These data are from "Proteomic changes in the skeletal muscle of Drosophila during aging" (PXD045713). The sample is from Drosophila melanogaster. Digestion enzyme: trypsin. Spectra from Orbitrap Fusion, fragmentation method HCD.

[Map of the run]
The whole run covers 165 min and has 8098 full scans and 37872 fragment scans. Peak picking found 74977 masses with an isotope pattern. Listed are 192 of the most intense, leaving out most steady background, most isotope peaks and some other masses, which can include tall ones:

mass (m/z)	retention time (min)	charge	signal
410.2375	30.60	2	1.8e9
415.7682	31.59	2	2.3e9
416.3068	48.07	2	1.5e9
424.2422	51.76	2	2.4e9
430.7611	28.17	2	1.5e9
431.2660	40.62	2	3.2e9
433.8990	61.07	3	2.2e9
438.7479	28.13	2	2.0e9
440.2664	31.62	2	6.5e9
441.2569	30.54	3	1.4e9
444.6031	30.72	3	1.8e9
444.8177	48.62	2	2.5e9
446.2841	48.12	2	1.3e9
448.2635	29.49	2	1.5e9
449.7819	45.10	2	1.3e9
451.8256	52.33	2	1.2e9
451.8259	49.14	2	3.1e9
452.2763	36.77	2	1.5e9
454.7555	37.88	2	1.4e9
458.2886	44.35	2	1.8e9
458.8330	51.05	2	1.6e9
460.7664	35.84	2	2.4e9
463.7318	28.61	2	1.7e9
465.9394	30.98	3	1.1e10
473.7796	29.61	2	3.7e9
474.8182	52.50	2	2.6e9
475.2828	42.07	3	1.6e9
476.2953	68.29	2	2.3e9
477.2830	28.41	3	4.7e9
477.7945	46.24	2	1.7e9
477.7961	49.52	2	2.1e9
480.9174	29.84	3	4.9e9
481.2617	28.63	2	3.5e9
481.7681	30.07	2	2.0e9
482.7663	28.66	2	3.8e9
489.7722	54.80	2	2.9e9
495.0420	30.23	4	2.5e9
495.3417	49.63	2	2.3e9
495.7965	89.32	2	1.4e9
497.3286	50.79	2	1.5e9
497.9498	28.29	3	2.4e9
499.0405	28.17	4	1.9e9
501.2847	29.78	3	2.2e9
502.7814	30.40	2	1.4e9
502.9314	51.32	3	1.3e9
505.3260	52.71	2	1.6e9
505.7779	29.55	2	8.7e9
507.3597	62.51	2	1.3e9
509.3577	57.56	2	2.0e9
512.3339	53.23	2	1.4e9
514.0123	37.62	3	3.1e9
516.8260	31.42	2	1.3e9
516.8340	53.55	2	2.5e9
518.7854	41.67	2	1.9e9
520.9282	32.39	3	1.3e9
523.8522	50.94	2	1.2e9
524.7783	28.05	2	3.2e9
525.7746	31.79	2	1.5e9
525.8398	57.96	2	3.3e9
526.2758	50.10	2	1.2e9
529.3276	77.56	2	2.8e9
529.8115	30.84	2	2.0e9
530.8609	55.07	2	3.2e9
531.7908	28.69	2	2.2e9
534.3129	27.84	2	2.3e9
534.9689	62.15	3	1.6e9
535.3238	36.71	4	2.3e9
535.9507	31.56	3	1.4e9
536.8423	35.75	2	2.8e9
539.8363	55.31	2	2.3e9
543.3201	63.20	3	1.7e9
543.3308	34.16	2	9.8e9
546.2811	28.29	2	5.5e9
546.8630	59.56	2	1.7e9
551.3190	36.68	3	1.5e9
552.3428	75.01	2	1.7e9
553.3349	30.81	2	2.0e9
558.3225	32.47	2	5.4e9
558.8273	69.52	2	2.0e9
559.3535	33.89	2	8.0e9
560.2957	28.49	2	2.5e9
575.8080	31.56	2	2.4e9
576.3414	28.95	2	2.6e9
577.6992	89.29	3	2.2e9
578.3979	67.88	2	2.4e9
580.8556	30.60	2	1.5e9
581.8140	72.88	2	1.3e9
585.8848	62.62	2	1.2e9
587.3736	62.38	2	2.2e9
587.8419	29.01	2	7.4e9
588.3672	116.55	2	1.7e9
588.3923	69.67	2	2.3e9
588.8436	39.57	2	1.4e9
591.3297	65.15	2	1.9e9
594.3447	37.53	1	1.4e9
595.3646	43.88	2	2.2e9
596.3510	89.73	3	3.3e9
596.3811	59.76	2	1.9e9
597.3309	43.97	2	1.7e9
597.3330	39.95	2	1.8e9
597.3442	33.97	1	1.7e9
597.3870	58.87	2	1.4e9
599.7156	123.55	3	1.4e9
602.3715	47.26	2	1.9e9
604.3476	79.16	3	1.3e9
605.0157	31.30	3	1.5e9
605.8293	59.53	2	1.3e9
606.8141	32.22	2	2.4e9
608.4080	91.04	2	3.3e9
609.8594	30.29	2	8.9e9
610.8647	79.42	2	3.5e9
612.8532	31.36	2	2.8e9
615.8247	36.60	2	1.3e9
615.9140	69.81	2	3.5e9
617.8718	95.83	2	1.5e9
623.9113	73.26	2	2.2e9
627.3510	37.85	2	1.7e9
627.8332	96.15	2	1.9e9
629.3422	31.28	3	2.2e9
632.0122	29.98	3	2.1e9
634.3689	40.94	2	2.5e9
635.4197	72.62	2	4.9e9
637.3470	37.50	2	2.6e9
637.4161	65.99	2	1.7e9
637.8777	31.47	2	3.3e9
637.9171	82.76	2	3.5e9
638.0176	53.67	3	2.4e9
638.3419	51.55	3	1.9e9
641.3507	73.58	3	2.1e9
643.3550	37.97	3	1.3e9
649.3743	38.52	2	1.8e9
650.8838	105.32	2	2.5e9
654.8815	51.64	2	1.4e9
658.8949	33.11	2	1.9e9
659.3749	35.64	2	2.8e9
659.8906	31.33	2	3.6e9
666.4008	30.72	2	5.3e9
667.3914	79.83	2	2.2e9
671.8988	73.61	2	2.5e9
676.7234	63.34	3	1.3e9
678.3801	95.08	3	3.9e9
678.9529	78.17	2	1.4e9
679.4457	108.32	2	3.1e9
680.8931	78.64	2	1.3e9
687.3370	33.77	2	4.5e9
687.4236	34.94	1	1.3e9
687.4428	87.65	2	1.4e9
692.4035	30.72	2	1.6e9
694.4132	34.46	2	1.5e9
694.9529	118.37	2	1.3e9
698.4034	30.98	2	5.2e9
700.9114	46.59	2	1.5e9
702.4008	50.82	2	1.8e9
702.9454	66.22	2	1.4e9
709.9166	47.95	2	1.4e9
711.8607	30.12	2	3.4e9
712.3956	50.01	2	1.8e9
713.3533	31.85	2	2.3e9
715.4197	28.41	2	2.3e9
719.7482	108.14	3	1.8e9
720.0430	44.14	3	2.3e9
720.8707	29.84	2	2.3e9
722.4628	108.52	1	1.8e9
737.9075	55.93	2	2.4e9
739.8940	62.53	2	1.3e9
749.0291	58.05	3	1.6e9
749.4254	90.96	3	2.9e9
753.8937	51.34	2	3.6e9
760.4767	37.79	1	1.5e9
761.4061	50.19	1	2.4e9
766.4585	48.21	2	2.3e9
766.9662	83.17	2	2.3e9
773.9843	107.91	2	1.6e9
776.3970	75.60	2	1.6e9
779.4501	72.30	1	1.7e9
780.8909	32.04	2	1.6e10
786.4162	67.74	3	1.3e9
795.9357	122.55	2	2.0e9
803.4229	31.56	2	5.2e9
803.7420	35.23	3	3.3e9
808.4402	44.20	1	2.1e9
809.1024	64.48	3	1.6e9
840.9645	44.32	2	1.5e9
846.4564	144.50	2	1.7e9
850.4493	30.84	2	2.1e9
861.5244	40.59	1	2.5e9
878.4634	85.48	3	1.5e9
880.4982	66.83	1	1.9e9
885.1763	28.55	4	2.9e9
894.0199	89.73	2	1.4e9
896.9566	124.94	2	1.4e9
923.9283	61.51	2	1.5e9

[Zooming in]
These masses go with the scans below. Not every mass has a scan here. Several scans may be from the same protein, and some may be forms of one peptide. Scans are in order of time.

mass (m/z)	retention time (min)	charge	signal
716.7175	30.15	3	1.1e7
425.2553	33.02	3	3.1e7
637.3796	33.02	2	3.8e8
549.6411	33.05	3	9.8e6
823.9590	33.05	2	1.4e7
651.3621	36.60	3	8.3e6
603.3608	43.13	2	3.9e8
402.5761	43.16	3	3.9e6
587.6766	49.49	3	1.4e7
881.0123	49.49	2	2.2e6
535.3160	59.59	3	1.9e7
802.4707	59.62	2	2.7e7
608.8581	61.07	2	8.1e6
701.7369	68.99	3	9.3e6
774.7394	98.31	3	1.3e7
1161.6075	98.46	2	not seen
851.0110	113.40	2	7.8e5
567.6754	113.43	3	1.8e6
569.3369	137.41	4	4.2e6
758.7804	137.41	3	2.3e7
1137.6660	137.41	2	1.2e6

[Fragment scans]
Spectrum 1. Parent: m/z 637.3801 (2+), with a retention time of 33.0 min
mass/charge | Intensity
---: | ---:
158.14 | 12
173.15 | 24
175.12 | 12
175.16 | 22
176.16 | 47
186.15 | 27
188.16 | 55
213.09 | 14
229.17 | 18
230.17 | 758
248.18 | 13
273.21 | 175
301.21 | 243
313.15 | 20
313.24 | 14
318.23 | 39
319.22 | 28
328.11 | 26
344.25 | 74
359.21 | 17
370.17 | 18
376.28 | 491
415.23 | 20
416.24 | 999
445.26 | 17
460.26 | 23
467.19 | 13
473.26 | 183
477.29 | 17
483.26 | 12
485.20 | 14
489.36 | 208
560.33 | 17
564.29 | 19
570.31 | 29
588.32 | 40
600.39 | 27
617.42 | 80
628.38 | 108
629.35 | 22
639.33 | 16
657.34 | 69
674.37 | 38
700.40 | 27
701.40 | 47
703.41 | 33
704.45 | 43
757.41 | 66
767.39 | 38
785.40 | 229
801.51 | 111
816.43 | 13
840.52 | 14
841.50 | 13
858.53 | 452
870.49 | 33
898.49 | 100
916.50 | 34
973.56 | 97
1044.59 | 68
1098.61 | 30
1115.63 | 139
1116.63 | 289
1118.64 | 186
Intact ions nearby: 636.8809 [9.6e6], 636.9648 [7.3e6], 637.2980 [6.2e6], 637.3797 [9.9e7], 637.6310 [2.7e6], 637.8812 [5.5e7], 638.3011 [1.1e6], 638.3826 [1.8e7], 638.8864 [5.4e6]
Best hit: [+229.1629]-ADGPSQIK[+229.1629]
How sure: 99%
From: CD109 antigen (Tep2, Q9NFV7)
Labelled peaks: [(376.28, "y1+"), (489.36, "y2+"), (617.42, "y3+"), (704.45, "y4+"), (801.51, "y5+"), (858.53, "y6+"), (973.56, "y7+"), (301.21, "b1+"), (416.24, "b2+"), (473.26, "b3+"), (570.31, "b4+"), (657.34, "b5+"), (785.40, "b6+"), (898.49, "b7+"), (600.39, "y3-NH3+"), (840.52, "y6-H2O+"), (841.50, "y6-NH3+"), (639.33, "b5-H2O+"), (767.39, "b6-H2O+"), (273.21, "a1+"), (445.26, "a3+"), (629.35, "a5+"), (757.41, "a6+"), (870.49, "a7+"), (628.38, "precursor-H2O++"), (313.15, "internal PSQ"), (370.17, "internal GPSQ"), (230.17, "tag ion")]

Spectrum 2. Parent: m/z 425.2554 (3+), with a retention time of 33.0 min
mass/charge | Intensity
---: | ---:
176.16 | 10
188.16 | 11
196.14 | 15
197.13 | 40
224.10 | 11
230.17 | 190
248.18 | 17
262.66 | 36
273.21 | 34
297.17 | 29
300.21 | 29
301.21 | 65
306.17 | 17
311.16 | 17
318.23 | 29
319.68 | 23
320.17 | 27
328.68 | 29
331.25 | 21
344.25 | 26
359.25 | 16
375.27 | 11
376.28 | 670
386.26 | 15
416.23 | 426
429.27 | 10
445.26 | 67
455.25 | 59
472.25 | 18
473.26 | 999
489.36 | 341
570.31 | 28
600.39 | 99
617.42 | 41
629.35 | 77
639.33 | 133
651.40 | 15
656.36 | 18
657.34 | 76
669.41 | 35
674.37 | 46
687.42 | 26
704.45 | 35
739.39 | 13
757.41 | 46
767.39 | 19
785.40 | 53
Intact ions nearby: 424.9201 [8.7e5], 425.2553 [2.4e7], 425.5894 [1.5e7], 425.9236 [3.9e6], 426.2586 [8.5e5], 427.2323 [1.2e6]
The same neutral mass as scan 1, at another charge and at about the same time. The peaks in common include scan 1's b3+, b4+, b5+, b6+, y1+, y2+, y3+ and y4+.
Best hit: [+229.1629]-ADGPSQIK[+229.1629]
How sure: 99%
From: CD109 antigen (Tep2, Q9NFV7)
Labelled peaks: [(376.28, "y1+"), (489.36, "y2+"), (617.42, "y3+"), (704.45, "y4+"), (301.21, "b1+"), (416.23, "b2+"), (473.26, "b3+"), (570.31, "b4+"), (657.34, "b5+"), (785.40, "b6+"), (359.25, "y1-NH3+"), (600.39, "y3-NH3+"), (687.42, "y4-NH3+"), (455.25, "b3-H2O+"), (639.33, "b5-H2O+"), (767.39, "b6-H2O+"), (273.21, "a1+"), (445.26, "a3+"), (629.35, "a5+"), (757.41, "a6+"), (230.17, "tag ion")]

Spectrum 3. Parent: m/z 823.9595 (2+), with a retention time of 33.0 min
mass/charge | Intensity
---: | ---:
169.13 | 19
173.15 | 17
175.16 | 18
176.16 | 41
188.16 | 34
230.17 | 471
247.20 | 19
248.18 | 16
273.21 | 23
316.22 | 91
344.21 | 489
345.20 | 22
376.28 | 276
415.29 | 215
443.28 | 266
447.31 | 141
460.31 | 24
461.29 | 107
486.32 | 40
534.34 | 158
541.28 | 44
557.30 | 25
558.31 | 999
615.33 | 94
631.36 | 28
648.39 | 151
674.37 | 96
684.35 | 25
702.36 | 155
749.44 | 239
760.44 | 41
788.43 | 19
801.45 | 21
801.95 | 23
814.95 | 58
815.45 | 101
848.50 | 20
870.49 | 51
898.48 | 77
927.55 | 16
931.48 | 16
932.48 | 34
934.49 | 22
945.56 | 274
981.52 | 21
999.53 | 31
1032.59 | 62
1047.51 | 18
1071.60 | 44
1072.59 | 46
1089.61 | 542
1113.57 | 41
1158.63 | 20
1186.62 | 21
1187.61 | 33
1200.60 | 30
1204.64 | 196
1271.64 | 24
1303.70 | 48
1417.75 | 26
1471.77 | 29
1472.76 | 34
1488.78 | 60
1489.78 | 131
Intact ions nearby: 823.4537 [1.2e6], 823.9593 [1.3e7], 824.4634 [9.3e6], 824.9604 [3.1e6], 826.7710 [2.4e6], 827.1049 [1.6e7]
Best hit: [+229.1629]-NVDGSPVTNSAK[+229.1629]
How sure: 99%
From: CD109 antigen (Tep2, Q9NFV7)
Labelled peaks: [(376.28, "y1+"), (447.31, "y2+"), (534.34, "y3+"), (648.39, "y4+"), (749.44, "y5+"), (848.50, "y6+"), (945.56, "y7+"), (1032.59, "y8+"), (1089.61, "y9+"), (1204.64, "y10+"), (1303.70, "y11+"), (344.21, "b1+"), (443.28, "b2+"), (558.31, "b3+"), (615.33, "b4+"), (702.36, "b5+"), (898.48, "b7+"), (999.53, "b8+"), (1113.57, "b9+"), (1200.60, "b10+"), (1271.64, "b11+"), (631.36, "y4-NH3+"), (927.55, "y7-H2O+"), (1071.60, "y9-H2O+"), (1072.59, "y9-NH3+"), (1186.62, "y10-H2O+"), (1187.61, "y10-NH3+"), (541.28, "b3-NH3+"), (684.35, "b5-H2O+"), (981.52, "b8-H2O+"), (316.22, "a1+"), (415.29, "a2+"), (674.37, "a5+"), (870.49, "a7+"), (814.95, "precursor-H2O++"), (815.45, "precursor-NH3++"), (230.17, "tag ion")]

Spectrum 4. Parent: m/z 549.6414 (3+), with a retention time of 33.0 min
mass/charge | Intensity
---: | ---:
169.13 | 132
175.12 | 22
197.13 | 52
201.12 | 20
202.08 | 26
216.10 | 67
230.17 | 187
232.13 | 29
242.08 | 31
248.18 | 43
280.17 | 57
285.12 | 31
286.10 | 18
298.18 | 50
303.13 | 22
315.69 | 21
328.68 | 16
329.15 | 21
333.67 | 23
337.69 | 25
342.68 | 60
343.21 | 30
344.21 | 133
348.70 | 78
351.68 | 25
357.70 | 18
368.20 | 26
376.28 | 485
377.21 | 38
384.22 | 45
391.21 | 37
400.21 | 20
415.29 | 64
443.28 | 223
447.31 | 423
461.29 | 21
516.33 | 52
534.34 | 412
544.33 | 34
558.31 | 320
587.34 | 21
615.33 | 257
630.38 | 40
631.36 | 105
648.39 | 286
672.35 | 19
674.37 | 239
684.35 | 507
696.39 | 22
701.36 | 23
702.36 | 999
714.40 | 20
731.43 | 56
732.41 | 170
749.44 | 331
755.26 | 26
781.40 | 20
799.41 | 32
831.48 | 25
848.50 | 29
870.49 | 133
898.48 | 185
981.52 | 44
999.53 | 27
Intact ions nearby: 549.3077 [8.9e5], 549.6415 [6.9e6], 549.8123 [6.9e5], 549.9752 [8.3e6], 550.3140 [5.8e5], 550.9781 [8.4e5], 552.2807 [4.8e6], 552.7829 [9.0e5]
The same neutral mass as scan 3, in a different charge state and at about the same time. Shared peaks include that scan's b7+, b8+, y1+, y2+, y3+, y4+, y5+ and y6+.
Best hit: [+229.1629]-NVDGSPVTNSAK[+229.1629]
How sure: 99%
From: CD109 antigen (Tep2, Q9NFV7)
Labelled peaks: [(376.28, "y1+"), (447.31, "y2+"), (534.34, "y3+"), (648.39, "y4+"), (749.44, "y5+"), (848.50, "y6+"), (344.21, "b1+"), (443.28, "b2+"), (558.31, "b3+"), (615.33, "b4+"), (702.36, "b5+"), (799.41, "b6+"), (898.48, "b7+"), (999.53, "b8+"), (516.33, "y3-H2O+"), (630.38, "y4-H2O+"), (631.36, "y4-NH3+"), (315.69, "y4-H2O++"), (731.43, "y5-H2O+"), (732.41, "y5-NH3+"), (831.48, "y6-NH3+"), (684.35, "b5-H2O+"), (781.40, "b6-H2O+"), (981.52, "b8-H2O+"), (415.29, "a2+"), (587.34, "a4+"), (674.37, "a5+"), (870.49, "a7+"), (169.13, "internal PV-CO"), (197.13, "internal PV"), (201.12, "internal VT"), (202.08, "internal NS"), (216.10, "internal TN"), (280.17, "internal PVT-H2O"), (285.12, "internal TNS-H2O"), (298.18, "internal PVT"), (303.13, "internal TNS"), (230.17, "tag ion")]

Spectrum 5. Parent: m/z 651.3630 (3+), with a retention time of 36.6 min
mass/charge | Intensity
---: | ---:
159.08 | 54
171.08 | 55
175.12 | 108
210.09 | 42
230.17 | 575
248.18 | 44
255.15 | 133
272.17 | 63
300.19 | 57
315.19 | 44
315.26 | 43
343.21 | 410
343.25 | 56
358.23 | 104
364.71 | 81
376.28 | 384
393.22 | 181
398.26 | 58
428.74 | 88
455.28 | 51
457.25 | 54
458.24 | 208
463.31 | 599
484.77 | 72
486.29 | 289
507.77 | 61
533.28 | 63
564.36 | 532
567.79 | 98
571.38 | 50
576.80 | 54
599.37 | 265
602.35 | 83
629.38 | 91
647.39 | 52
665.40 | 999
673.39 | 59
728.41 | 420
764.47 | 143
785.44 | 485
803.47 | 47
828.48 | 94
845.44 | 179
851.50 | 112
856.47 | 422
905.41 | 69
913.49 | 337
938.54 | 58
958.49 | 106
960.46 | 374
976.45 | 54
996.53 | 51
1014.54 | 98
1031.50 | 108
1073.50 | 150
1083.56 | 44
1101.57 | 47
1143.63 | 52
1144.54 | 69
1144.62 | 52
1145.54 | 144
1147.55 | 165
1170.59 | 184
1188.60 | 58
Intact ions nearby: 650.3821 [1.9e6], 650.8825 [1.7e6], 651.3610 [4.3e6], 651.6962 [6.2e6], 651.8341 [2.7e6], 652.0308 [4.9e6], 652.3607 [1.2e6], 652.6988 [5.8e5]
Best hit: [+229.1629]-QQLEGAGTSSVTTSK[+229.1629]
How sure: 99%
From: IGF-II mRNA-binding protein, isoform L (Imp, M9NF14)
Labelled peaks: [(376.28, "y1+"), (463.31, "y2+"), (564.36, "y3+"), (665.40, "y4+"), (764.47, "y5+"), (851.50, "y6+"), (938.54, "y7+"), (358.23, "b1+"), (486.29, "b2+"), (599.37, "b3+"), (728.41, "b4+"), (785.44, "b5+"), (856.47, "b6+"), (913.49, "b7+"), (1014.54, "b8+"), (1101.57, "b9+"), (1188.60, "b10+"), (647.39, "y4-H2O+"), (996.53, "b8-H2O+"), (1083.56, "b9-H2O+"), (1170.59, "b10-H2O+"), (571.38, "a3+"), (828.48, "a6+"), (159.08, "internal GT"), (230.17, "tag ion")]

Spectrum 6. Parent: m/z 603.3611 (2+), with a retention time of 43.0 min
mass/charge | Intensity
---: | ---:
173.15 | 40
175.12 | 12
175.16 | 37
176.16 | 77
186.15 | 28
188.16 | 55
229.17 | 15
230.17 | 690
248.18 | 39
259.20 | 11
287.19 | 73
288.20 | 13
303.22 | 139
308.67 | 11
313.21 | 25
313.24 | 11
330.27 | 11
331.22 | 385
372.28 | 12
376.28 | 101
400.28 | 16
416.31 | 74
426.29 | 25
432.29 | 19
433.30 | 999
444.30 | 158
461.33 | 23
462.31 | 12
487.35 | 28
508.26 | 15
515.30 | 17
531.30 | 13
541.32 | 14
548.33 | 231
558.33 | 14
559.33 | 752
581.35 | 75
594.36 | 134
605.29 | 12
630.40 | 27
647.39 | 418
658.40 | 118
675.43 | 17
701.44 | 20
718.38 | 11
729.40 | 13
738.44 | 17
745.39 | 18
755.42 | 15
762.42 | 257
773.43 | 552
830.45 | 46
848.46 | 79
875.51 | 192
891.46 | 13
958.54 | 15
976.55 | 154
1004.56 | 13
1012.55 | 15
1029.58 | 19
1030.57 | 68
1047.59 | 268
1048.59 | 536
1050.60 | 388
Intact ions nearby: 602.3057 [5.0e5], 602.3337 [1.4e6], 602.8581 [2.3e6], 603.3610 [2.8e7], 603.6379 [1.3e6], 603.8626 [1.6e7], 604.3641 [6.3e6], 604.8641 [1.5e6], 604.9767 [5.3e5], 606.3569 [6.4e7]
Best hit: [+229.1629]-TIDVDGK[+229.1629]
How sure: 99%
From: CD109 antigen (Tep2, Q9NFV7)
Labelled peaks: [(376.28, "y1+"), (433.30, "y2+"), (548.33, "y3+"), (647.39, "y4+"), (762.42, "y5+"), (875.51, "y6+"), (331.22, "b1+"), (444.30, "b2+"), (559.33, "b3+"), (658.40, "b4+"), (773.43, "b5+"), (830.45, "b6+"), (531.30, "y3-NH3+"), (745.39, "y5-NH3+"), (426.29, "b2-H2O+"), (541.32, "b3-H2O+"), (755.42, "b5-H2O+"), (303.22, "a1+"), (416.31, "a2+"), (630.40, "a4+"), (594.36, "precursor-H2O++"), (230.17, "tag ion")]

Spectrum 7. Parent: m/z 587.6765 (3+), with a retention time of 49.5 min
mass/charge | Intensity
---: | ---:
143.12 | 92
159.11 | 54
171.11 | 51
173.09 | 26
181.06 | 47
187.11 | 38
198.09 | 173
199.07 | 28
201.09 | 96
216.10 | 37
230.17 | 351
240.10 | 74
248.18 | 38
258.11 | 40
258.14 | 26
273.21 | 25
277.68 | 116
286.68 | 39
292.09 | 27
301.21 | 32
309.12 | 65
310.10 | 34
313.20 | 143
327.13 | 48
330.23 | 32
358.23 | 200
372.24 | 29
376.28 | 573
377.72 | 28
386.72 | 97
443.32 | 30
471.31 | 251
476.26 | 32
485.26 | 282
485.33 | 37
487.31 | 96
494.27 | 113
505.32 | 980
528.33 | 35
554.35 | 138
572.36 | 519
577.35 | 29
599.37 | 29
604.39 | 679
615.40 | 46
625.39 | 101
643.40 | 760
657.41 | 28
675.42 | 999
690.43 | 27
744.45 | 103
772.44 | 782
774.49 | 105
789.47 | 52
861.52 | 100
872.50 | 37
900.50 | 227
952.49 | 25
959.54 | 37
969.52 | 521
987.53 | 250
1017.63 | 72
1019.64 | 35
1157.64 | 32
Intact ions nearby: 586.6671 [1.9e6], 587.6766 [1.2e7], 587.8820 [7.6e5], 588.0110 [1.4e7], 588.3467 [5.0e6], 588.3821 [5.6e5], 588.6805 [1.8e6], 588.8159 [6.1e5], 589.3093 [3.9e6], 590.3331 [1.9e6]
Best hit: [+229.1629]-QLTAEQSVAVEK[+229.1629]
How sure: 99%
From: Syntaxin 17, isoform B (Syx17, M9PEM1)
Labelled peaks: [(376.28, "y1+"), (505.32, "y2+"), (604.39, "y3+"), (675.42, "y4+"), (774.49, "y5+"), (861.52, "y6+"), (358.23, "b1+"), (471.31, "b2+"), (572.36, "b3+"), (643.40, "b4+"), (772.44, "b5+"), (900.50, "b6+"), (987.53, "b7+"), (1157.64, "b9+"), (487.31, "y2-H2O+"), (657.41, "y4-H2O+"), (554.35, "b3-H2O+"), (625.39, "b4-H2O+"), (969.52, "b7-H2O+"), (330.23, "a1+"), (443.32, "a2+"), (615.40, "a4+"), (744.45, "a5+"), (872.50, "a6+"), (959.54, "a7+"), (143.12, "internal VA-CO"), (159.11, "internal SV-CO"), (171.11, "internal VA"), (173.09, "internal TA"), (187.11, "internal SV"), (198.09, "internal QS-H2O"), (201.09, "internal AE"), (216.10, "internal QS"), (240.10, "internal EQ-H2O"), (258.11, "internal EQ"), (258.14, "internal SVA"), (230.17, "tag ion")]

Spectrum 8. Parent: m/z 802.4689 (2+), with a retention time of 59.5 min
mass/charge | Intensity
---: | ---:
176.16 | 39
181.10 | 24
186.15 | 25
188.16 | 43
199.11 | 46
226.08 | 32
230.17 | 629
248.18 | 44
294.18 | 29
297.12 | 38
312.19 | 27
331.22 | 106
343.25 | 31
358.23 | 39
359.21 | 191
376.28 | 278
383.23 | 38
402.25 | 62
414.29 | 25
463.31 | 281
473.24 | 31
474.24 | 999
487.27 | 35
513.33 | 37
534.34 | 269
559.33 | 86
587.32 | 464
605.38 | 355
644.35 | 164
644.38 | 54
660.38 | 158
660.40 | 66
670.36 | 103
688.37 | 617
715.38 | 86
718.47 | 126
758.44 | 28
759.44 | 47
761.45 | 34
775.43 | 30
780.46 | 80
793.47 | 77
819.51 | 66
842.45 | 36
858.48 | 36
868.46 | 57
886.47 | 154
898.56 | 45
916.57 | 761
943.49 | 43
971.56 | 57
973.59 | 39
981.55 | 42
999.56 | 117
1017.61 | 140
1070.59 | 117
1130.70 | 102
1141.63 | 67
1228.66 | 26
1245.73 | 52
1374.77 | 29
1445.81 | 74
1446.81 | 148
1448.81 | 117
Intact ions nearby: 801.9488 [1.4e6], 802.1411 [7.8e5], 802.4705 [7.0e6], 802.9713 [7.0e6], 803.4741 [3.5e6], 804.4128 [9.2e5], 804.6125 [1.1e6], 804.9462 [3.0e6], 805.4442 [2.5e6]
Best hit: [+229.1629]-EDLTPTIAASK[+229.1629]
How sure: 99%
From: Serine protease HTRA2, mitochondrial (HtrA2, Q9VFJ3)
Labelled peaks: [(376.28, "y1+"), (463.31, "y2+"), (534.34, "y3+"), (605.38, "y4+"), (718.47, "y5+"), (819.51, "y6+"), (916.57, "y7+"), (1017.61, "y8+"), (1130.70, "y9+"), (1245.73, "y10+"), (359.21, "b1+"), (474.24, "b2+"), (587.32, "b3+"), (688.37, "b4+"), (886.47, "b6+"), (999.56, "b7+"), (1070.59, "b8+"), (1141.63, "b9+"), (1228.66, "b10+"), (898.56, "y7-H2O+"), (670.36, "b4-H2O+"), (868.46, "b6-H2O+"), (981.55, "b7-H2O+"), (331.22, "a1+"), (559.33, "a3+"), (660.38, "a4+"), (858.48, "a6+"), (971.56, "a7+"), (793.47, "precursor-H2O++"), (181.10, "internal TP-H2O"), (199.11, "internal TP"), (294.18, "internal LTP-H2O"), (312.19, "internal LTP"), (383.23, "internal PTIA"), (230.17, "tag ion")]

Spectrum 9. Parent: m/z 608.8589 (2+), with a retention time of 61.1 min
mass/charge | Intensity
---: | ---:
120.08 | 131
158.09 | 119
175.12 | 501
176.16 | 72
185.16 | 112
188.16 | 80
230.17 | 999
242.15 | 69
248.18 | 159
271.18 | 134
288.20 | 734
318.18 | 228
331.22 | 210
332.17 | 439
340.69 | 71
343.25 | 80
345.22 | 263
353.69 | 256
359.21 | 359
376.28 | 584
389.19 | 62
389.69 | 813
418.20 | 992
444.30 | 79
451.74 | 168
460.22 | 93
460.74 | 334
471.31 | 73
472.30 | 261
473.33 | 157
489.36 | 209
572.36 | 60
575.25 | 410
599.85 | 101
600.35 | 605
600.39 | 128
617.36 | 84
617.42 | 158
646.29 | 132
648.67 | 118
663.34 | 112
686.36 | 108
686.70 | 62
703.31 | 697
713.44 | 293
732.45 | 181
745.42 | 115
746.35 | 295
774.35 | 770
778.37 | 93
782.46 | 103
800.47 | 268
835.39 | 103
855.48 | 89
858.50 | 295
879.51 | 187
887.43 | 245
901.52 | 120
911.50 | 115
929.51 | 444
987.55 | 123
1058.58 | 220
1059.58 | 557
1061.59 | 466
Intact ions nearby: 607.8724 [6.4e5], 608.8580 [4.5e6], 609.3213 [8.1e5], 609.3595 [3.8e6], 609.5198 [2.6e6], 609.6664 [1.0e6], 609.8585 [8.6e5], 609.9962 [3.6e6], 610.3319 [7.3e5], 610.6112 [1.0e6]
Best hit: [+229.1629]-EIQLSELR
How sure: 99%
From: RIP-like protein (Ripalpha, Q9VL31)
Labelled peaks: [(175.12, "y1+"), (288.20, "y2+"), (617.36, "y5+"), (745.42, "y6+"), (858.50, "y7+"), (359.21, "b1+"), (472.30, "b2+"), (600.35, "b3+"), (713.44, "b4+"), (800.47, "b5+"), (929.51, "b6+"), (158.09, "y1-NH3+"), (271.18, "y2-NH3+"), (782.46, "b5-H2O+"), (911.50, "b6-H2O+"), (331.22, "a1+"), (444.30, "a2+"), (572.36, "a3+"), (901.52, "a6+"), (599.85, "precursor-H2O++"), (230.17, "tag ion")]

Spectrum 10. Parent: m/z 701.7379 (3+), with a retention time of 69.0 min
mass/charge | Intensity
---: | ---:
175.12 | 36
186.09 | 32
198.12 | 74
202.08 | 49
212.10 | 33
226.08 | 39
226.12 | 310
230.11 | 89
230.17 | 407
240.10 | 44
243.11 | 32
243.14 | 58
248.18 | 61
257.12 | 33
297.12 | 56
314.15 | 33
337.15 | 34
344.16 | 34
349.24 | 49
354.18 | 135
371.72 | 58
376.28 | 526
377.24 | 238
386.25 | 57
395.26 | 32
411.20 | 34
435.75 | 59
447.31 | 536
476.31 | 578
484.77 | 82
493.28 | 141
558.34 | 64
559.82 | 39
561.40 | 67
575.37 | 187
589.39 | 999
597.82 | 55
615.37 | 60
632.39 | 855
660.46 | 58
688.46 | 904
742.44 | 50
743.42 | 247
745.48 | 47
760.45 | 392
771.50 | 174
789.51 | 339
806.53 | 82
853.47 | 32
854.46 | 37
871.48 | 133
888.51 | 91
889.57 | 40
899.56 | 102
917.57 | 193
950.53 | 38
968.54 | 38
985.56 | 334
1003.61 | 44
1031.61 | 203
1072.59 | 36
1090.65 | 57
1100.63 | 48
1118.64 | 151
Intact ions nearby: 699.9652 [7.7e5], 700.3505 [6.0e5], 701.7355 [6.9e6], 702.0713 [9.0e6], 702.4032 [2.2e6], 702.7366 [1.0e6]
Best hit: [+229.1629]-FVIVTQNSPQQGQAK[+229.1629]
How sure: 99%
From: Transcription initiation factor TFIID subunit 6 (Taf6, P49847)
Labelled peaks: [(376.28, "y1+"), (447.31, "y2+"), (575.37, "y3+"), (632.39, "y4+"), (760.45, "y5+"), (888.51, "y6+"), (985.56, "y7+"), (493.28, "y7++"), (1072.59, "y8+"), (377.24, "b1+"), (476.31, "b2+"), (589.39, "b3+"), (688.46, "b4+"), (789.51, "b5+"), (917.57, "b6+"), (1031.61, "b7+"), (1118.64, "b8+"), (558.34, "y3-NH3+"), (615.37, "y4-NH3+"), (743.42, "y5-NH3+"), (871.48, "y6-NH3+"), (968.54, "y7-NH3+"), (484.77, "y7-NH3++"), (771.50, "b5-H2O+"), (899.56, "b6-H2O+"), (1100.63, "b8-H2O+"), (349.24, "a1+"), (561.40, "a3+"), (660.46, "a4+"), (889.57, "a6+"), (1003.61, "a7+"), (1090.65, "a8+"), (186.09, "internal QG"), (198.12, "internal PQ-CO"), (202.08, "internal NS"), (212.10, "internal TQ-H2O"), (226.12, "internal PQ"), (230.11, "internal TQ"), (243.11, "internal QN"), (257.12, "internal QQ"), (314.15, "internal QQG"), (344.16, "internal TQN"), (354.18, "internal PQQ"), (411.20, "internal PQQG"), (230.17, "tag ion")]

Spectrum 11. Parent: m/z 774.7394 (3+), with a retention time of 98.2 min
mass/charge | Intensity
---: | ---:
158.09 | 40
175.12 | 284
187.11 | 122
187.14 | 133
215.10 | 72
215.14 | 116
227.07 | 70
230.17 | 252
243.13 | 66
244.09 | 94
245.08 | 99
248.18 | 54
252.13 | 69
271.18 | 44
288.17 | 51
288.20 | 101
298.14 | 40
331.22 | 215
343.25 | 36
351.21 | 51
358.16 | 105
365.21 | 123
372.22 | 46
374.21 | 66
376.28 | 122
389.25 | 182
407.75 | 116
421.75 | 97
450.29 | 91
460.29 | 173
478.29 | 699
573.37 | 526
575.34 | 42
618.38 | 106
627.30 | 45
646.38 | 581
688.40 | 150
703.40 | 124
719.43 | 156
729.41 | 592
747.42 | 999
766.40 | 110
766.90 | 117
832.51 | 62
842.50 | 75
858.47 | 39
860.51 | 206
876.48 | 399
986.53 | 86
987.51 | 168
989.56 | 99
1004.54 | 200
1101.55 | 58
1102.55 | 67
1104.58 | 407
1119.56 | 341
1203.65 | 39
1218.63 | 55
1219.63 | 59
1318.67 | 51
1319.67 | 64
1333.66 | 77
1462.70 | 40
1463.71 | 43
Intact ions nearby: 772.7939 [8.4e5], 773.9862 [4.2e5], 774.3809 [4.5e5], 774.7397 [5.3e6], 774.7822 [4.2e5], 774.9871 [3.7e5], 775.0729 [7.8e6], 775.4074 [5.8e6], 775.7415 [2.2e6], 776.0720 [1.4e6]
Best hit: [+229.1629]-TFPATIEDVDQTSDLATLR
How sure: 99%
From: Serine protease HTRA2, mitochondrial (HtrA2, Q9VFJ3)
Labelled peaks: [(175.12, "y1+"), (288.20, "y2+"), (389.25, "y3+"), (460.29, "y4+"), (573.37, "y5+"), (688.40, "y6+"), (876.48, "y8+"), (1004.54, "y9+"), (1119.56, "y10+"), (1218.63, "y11+"), (1333.66, "y12+"), (1462.70, "y13+"), (331.22, "b1+"), (478.29, "b2+"), (575.34, "b3+"), (646.38, "b4+"), (747.42, "b5+"), (860.51, "b6+"), (989.56, "b7+"), (1104.58, "b8+"), (1203.65, "b9+"), (1318.67, "b10+"), (158.09, "y1-NH3+"), (271.18, "y2-NH3+"), (372.22, "y3-NH3+"), (858.47, "y8-H2O+"), (986.53, "y9-H2O+"), (987.51, "y9-NH3+"), (1101.55, "y10-H2O+"), (729.41, "b5-H2O+"), (842.50, "b6-H2O+"), (450.29, "a2+"), (618.38, "a4+"), (719.43, "a5+"), (832.51, "a6+"), (187.11, "internal DV-CO"), (187.14, "internal TI-CO"), (215.10, "internal DV"), (215.14, "internal TI"), (227.07, "internal ED-H2O"), (243.13, "internal IE"), (244.09, "internal DQ"), (245.08, "internal ED"), (358.16, "internal IED"), (627.30, "internal PATIED"), (230.17, "tag ion"), (1102.55, "y10-H2O+ isotope"), (1219.63, "y11+ isotope"), (1319.67, "b10+ isotope"), (1463.71, "y13+ isotope")]

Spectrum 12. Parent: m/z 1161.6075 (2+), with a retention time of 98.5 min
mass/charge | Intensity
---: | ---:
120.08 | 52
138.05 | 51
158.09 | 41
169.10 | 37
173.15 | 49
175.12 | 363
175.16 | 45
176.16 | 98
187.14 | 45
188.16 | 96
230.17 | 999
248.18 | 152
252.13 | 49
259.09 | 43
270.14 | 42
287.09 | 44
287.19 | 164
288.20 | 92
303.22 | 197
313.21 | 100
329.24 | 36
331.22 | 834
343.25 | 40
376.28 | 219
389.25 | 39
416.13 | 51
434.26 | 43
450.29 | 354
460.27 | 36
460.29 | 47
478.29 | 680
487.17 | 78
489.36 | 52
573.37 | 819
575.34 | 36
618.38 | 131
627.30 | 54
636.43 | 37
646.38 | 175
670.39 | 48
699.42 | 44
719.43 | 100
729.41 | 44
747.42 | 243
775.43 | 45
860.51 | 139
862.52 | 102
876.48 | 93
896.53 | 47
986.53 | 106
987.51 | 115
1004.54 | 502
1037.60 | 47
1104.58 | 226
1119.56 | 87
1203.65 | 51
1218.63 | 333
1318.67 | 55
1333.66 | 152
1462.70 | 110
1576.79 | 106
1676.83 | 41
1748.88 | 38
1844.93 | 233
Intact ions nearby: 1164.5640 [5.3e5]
Same neutral mass as scan 11, in a different charge state and at about the same time. Shared peaks include that scan's y4+, y5+, y8+, y9+, y10+, y11+, y12+ and y13+.
Best hit: [+229.1629]-TFPATIEDVDQTSDLATLR
How sure: 99%
From: Serine protease HTRA2, mitochondrial (HtrA2, Q9VFJ3)
Labelled peaks: [(175.12, "y1+"), (288.20, "y2+"), (389.25, "y3+"), (460.29, "y4+"), (573.37, "y5+"), (775.43, "y7+"), (876.48, "y8+"), (1004.54, "y9+"), (1119.56, "y10+"), (1218.63, "y11+"), (1333.66, "y12+"), (1462.70, "y13+"), (1676.83, "y15+"), (1844.93, "y17+"), (331.22, "b1+"), (478.29, "b2+"), (575.34, "b3+"), (646.38, "b4+"), (747.42, "b5+"), (860.51, "b6+"), (1104.58, "b8+"), (1203.65, "b9+"), (1318.67, "b10+"), (158.09, "y1-NH3+"), (670.39, "y6-H2O+"), (986.53, "y9-H2O+"), (987.51, "y9-NH3+"), (460.27, "b2-H2O+"), (729.41, "b5-H2O+"), (303.22, "a1+"), (450.29, "a2+"), (618.38, "a4+"), (719.43, "a5+"), (169.10, "internal PA"), (252.13, "internal PAT-H2O"), (270.14, "internal PAT"), (627.30, "internal PATIED"), (120.08, "Imm-F"), (230.17, "tag ion")]

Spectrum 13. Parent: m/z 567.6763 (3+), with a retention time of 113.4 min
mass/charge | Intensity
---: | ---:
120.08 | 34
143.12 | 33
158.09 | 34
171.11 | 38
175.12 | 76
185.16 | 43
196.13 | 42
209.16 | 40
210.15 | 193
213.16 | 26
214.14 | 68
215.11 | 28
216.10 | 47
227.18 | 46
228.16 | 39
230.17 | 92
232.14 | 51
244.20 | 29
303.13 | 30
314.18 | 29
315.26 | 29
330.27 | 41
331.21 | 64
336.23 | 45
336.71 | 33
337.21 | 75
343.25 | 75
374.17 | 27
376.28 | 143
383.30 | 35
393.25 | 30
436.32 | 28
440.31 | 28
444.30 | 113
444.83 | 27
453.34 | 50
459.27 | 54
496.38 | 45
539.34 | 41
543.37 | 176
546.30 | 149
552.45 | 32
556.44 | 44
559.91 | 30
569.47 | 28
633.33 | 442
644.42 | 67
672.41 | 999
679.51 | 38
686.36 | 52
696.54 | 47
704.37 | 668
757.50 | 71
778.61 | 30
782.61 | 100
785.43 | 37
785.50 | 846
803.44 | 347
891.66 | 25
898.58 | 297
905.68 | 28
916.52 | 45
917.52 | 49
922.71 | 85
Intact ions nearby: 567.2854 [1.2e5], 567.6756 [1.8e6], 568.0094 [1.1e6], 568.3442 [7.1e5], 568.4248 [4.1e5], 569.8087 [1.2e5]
Best hit: [+229.1629]-LTVELLVASSQVGR
How sure: 99%
From: IGF-II mRNA-binding protein, isoform L (Imp, M9NF14)
Labelled peaks: [(175.12, "y1+"), (232.14, "y2+"), (331.21, "y3+"), (459.27, "y4+"), (546.30, "y5+"), (633.33, "y6+"), (704.37, "y7+"), (803.44, "y8+"), (916.52, "y9+"), (343.25, "b1+"), (444.30, "b2+"), (543.37, "b3+"), (672.41, "b4+"), (785.50, "b5+"), (898.58, "b6+"), (158.09, "y1-NH3+"), (215.11, "y2-NH3+"), (314.18, "y3-NH3+"), (686.36, "y7-H2O+"), (785.43, "y8-H2O+"), (315.26, "a1+"), (644.42, "a4+"), (757.50, "a5+"), (143.12, "internal VA-CO"), (171.11, "internal VA"), (185.16, "internal LV-CO"), (213.16, "internal LV"), (216.10, "internal SQ"), (227.18, "internal LL"), (303.13, "internal SSQ"), (374.17, "internal ASSQ"), (230.17, "tag ion"), (917.52, "y9+ isotope")]

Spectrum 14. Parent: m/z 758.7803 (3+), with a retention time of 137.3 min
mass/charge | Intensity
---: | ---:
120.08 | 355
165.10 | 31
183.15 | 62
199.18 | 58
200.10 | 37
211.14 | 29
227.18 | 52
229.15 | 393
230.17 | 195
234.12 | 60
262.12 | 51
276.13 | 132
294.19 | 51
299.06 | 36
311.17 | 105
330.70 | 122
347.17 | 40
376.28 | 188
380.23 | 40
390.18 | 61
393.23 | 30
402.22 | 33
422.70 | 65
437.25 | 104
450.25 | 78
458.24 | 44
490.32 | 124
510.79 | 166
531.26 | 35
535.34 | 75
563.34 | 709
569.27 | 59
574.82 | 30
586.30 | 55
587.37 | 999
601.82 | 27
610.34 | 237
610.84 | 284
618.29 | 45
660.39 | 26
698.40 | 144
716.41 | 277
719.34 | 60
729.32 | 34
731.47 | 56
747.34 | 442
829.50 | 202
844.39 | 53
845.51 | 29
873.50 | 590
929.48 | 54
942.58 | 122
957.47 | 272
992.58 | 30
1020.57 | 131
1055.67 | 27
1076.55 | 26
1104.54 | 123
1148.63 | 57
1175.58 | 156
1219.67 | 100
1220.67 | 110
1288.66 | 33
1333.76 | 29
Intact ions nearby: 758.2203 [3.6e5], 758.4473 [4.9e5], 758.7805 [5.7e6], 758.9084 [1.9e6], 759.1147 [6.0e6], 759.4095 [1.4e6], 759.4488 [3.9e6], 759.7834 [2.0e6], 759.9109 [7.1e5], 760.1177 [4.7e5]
Best hit: [+229.1629]-YGLPVNFQAILIEPNK[+229.1629]
How sure: 99%
From: V-type proton ATPase subunit C (Vha44, Q9V7N5)
Labelled peaks: [(376.28, "y1+"), (490.32, "y2+"), (587.37, "y3+"), (294.19, "y3++"), (716.41, "y4+"), (829.50, "y5+"), (942.58, "y6+"), (1055.67, "y7+"), (393.23, "b1+"), (450.25, "b2+"), (563.34, "b3+"), (660.39, "b4+"), (873.50, "b6+"), (1020.57, "b7+"), (1148.63, "b8+"), (1219.67, "b9+"), (698.40, "y4-H2O+"), (535.34, "a3+"), (845.51, "a6+"), (992.58, "a7+"), (183.15, "internal LP-CO"), (199.18, "internal IL-CO"), (200.10, "internal QA"), (211.14, "internal LP"), (227.18, "internal IL"), (234.12, "internal NF-CO"), (262.12, "internal NF"), (276.13, "internal FQ"), (311.17, "internal PVN"), (347.17, "internal FQA"), (390.18, "internal NFQ"), (458.24, "internal PVNF"), (586.30, "internal PVNFQ"), (120.08, "Imm-F"), (230.17, "tag ion"), (1220.67, "b9+ isotope")]

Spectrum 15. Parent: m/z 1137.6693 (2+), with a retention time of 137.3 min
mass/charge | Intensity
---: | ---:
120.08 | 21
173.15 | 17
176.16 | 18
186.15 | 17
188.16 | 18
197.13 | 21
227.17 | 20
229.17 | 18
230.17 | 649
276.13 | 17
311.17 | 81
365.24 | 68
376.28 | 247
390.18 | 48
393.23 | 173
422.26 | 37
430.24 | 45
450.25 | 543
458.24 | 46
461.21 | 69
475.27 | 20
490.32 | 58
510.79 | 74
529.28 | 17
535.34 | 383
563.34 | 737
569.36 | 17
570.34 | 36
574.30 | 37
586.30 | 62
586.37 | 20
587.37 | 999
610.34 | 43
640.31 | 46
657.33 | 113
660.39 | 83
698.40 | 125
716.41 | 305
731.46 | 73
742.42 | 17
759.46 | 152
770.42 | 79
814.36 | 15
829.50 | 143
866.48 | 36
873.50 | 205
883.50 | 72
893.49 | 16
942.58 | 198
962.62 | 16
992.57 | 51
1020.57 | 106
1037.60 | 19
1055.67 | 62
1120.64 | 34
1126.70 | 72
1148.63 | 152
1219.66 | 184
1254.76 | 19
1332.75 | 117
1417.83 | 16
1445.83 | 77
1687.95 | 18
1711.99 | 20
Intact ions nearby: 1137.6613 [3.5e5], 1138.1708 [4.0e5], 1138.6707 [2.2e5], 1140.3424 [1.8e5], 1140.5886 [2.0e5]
Same neutral mass as scan 14, in a different charge state and at about the same time. The peaks in common include scan 14's b9+, y1+, y2+, y3+, y4+, y5+, y6+ and y7+.
Best hit: [+229.1629]-YGLPVNFQAILIEPNK[+229.1629]
How sure: 99%
From: V-type proton ATPase subunit C (Vha44, Q9V7N5)
Labelled peaks: [(376.28, "y1+"), (490.32, "y2+"), (587.37, "y3+"), (716.41, "y4+"), (829.50, "y5+"), (942.58, "y6+"), (1055.67, "y7+"), (1126.70, "y8+"), (1254.76, "y9+"), (1711.99, "y13+"), (393.23, "b1+"), (450.25, "b2+"), (563.34, "b3+"), (660.39, "b4+"), (759.46, "b5+"), (873.50, "b6+"), (1020.57, "b7+"), (1148.63, "b8+"), (1219.66, "b9+"), (1332.75, "b10+"), (1445.83, "b11+"), (1687.95, "b13+"), (569.36, "y3-H2O+"), (570.34, "y3-NH3+"), (698.40, "y4-H2O+"), (365.24, "a1+"), (422.26, "a2+"), (535.34, "a3+"), (731.46, "a5+"), (992.57, "a7+"), (1120.64, "a8+"), (1417.83, "a11+"), (197.13, "internal PV"), (227.17, "internal IL"), (276.13, "internal FQ"), (311.17, "internal PVN"), (390.18, "internal NFQ"), (458.24, "internal PVNF"), (461.21, "internal NFQA"), (586.30, "internal PVNFQ"), (657.33, "internal PVNFQA"), (120.08, "Imm-F"), (230.17, "tag ion")]

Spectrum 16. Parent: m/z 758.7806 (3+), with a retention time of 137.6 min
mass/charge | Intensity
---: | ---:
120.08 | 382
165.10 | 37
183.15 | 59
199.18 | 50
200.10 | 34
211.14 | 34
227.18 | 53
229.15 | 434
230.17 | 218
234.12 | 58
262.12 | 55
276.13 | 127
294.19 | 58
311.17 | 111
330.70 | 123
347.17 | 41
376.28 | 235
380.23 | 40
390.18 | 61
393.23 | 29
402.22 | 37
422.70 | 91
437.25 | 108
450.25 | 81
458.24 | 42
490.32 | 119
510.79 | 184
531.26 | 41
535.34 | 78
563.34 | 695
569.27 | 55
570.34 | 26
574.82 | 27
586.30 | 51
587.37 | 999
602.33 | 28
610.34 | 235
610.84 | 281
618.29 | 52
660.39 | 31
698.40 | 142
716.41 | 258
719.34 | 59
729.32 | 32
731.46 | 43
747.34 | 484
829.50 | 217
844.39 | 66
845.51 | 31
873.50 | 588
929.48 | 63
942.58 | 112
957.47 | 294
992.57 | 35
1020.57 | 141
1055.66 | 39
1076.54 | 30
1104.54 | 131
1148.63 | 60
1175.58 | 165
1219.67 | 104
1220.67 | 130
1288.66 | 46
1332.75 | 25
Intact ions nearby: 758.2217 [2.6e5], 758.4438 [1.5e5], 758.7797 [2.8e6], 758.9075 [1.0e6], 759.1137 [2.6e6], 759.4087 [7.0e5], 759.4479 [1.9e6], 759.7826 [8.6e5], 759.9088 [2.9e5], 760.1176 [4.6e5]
The same precursor as scan 14 and at about the same time. Shared peaks include scan 14's y1+, y2+, y3+, y3++, y4+, y5+, y6+ and y7+.
Best hit: [+229.1629]-YGLPVNFQAILIEPNK[+229.1629]
How sure: 99%
From: V-type proton ATPase subunit C (Vha44, Q9V7N5)
Labelled peaks: [(376.28, "y1+"), (490.32, "y2+"), (587.37, "y3+"), (294.19, "y3++"), (716.41, "y4+"), (829.50, "y5+"), (942.58, "y6+"), (1055.66, "y7+"), (393.23, "b1+"), (450.25, "b2+"), (563.34, "b3+"), (660.39, "b4+"), (873.50, "b6+"), (1020.57, "b7+"), (1148.63, "b8+"), (1219.67, "b9+"), (1332.75, "b10+"), (570.34, "y3-NH3+"), (698.40, "y4-H2O+"), (535.34, "a3+"), (845.51, "a6+"), (992.57, "a7+"), (183.15, "internal LP-CO"), (199.18, "internal IL-CO"), (200.10, "internal QA"), (211.14, "internal LP"), (227.18, "internal IL"), (234.12, "internal NF-CO"), (262.12, "internal NF"), (276.13, "internal FQ"), (311.17, "internal PVN"), (347.17, "internal FQA"), (390.18, "internal NFQ"), (458.24, "internal PVNF"), (586.30, "internal PVNFQ"), (120.08, "Imm-F"), (230.17, "tag ion"), (1220.67, "b9+ isotope")]

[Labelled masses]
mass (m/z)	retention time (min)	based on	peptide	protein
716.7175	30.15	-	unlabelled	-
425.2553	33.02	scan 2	[+229.1629]-ADGPSQIK[+229.1629]	Tep2
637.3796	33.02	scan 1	[+229.1629]-ADGPSQIK[+229.1629]	Tep2
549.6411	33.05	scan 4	[+229.1629]-NVDGSPVTNSAK[+229.1629]	Tep2
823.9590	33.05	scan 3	[+229.1629]-NVDGSPVTNSAK[+229.1629]	Tep2
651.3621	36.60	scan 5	[+229.1629]-QQLEGAGTSSVTTSK[+229.1629]	Imp
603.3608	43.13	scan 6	[+229.1629]-TIDVDGK[+229.1629]	Tep2
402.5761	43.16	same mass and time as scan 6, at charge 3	[+229.1629]-TIDVDGK[+229.1629]	Tep2
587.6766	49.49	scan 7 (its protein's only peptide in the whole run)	[+229.1629]-QLTAEQSVAVEK[+229.1629]	Syx17 (rests on one peptide)
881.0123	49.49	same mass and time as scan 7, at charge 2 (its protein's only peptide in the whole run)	[+229.1629]-QLTAEQSVAVEK[+229.1629]	Syx17 (rests on one peptide)
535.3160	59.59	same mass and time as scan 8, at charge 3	[+229.1629]-EDLTPTIAASK[+229.1629]	HtrA2
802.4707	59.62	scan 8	[+229.1629]-EDLTPTIAASK[+229.1629]	HtrA2
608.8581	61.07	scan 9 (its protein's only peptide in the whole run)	[+229.1629]-EIQLSELR	Ripalpha (rests on one peptide)
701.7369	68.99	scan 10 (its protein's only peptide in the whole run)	[+229.1629]-FVIVTQNSPQQGQAK[+229.1629]	Taf6 (rests on one peptide)
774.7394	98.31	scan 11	[+229.1629]-TFPATIEDVDQTSDLATLR	HtrA2
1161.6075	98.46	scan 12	[+229.1629]-TFPATIEDVDQTSDLATLR	HtrA2
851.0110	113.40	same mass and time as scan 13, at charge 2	[+229.1629]-LTVELLVASSQVGR	Imp
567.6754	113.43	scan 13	[+229.1629]-LTVELLVASSQVGR	Imp
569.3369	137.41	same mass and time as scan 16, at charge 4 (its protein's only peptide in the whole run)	[+229.1629]-YGLPVNFQAILIEPNK[+229.1629]	Vha44 (rests on one peptide)
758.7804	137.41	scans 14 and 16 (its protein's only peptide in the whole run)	[+229.1629]-YGLPVNFQAILIEPNK[+229.1629]	Vha44 (rests on one peptide)
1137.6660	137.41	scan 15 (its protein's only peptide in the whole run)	[+229.1629]-YGLPVNFQAILIEPNK[+229.1629]	Vha44 (rests on one peptide)

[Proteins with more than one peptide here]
- Scans 1, 2, 3, 4 and 6: 3 peptides of CD109 antigen (Tep2, Q9NFV7). These scans cover residues 46-53, 276-282 and 355-366 of its 1420 residues.
- Scans 5 and 13: 2 peptides of IGF-II mRNA-binding protein, isoform L (Imp, M9NF14). These scans cover residues 29-43 and 454-467 of its 638 residues.
- Scans 8, 11 and 12: 2 peptides of Serine protease HTRA2, mitochondrial (HtrA2, Q9VFJ3). These scans cover residues 85-95 and 176-194 of its 422 residues.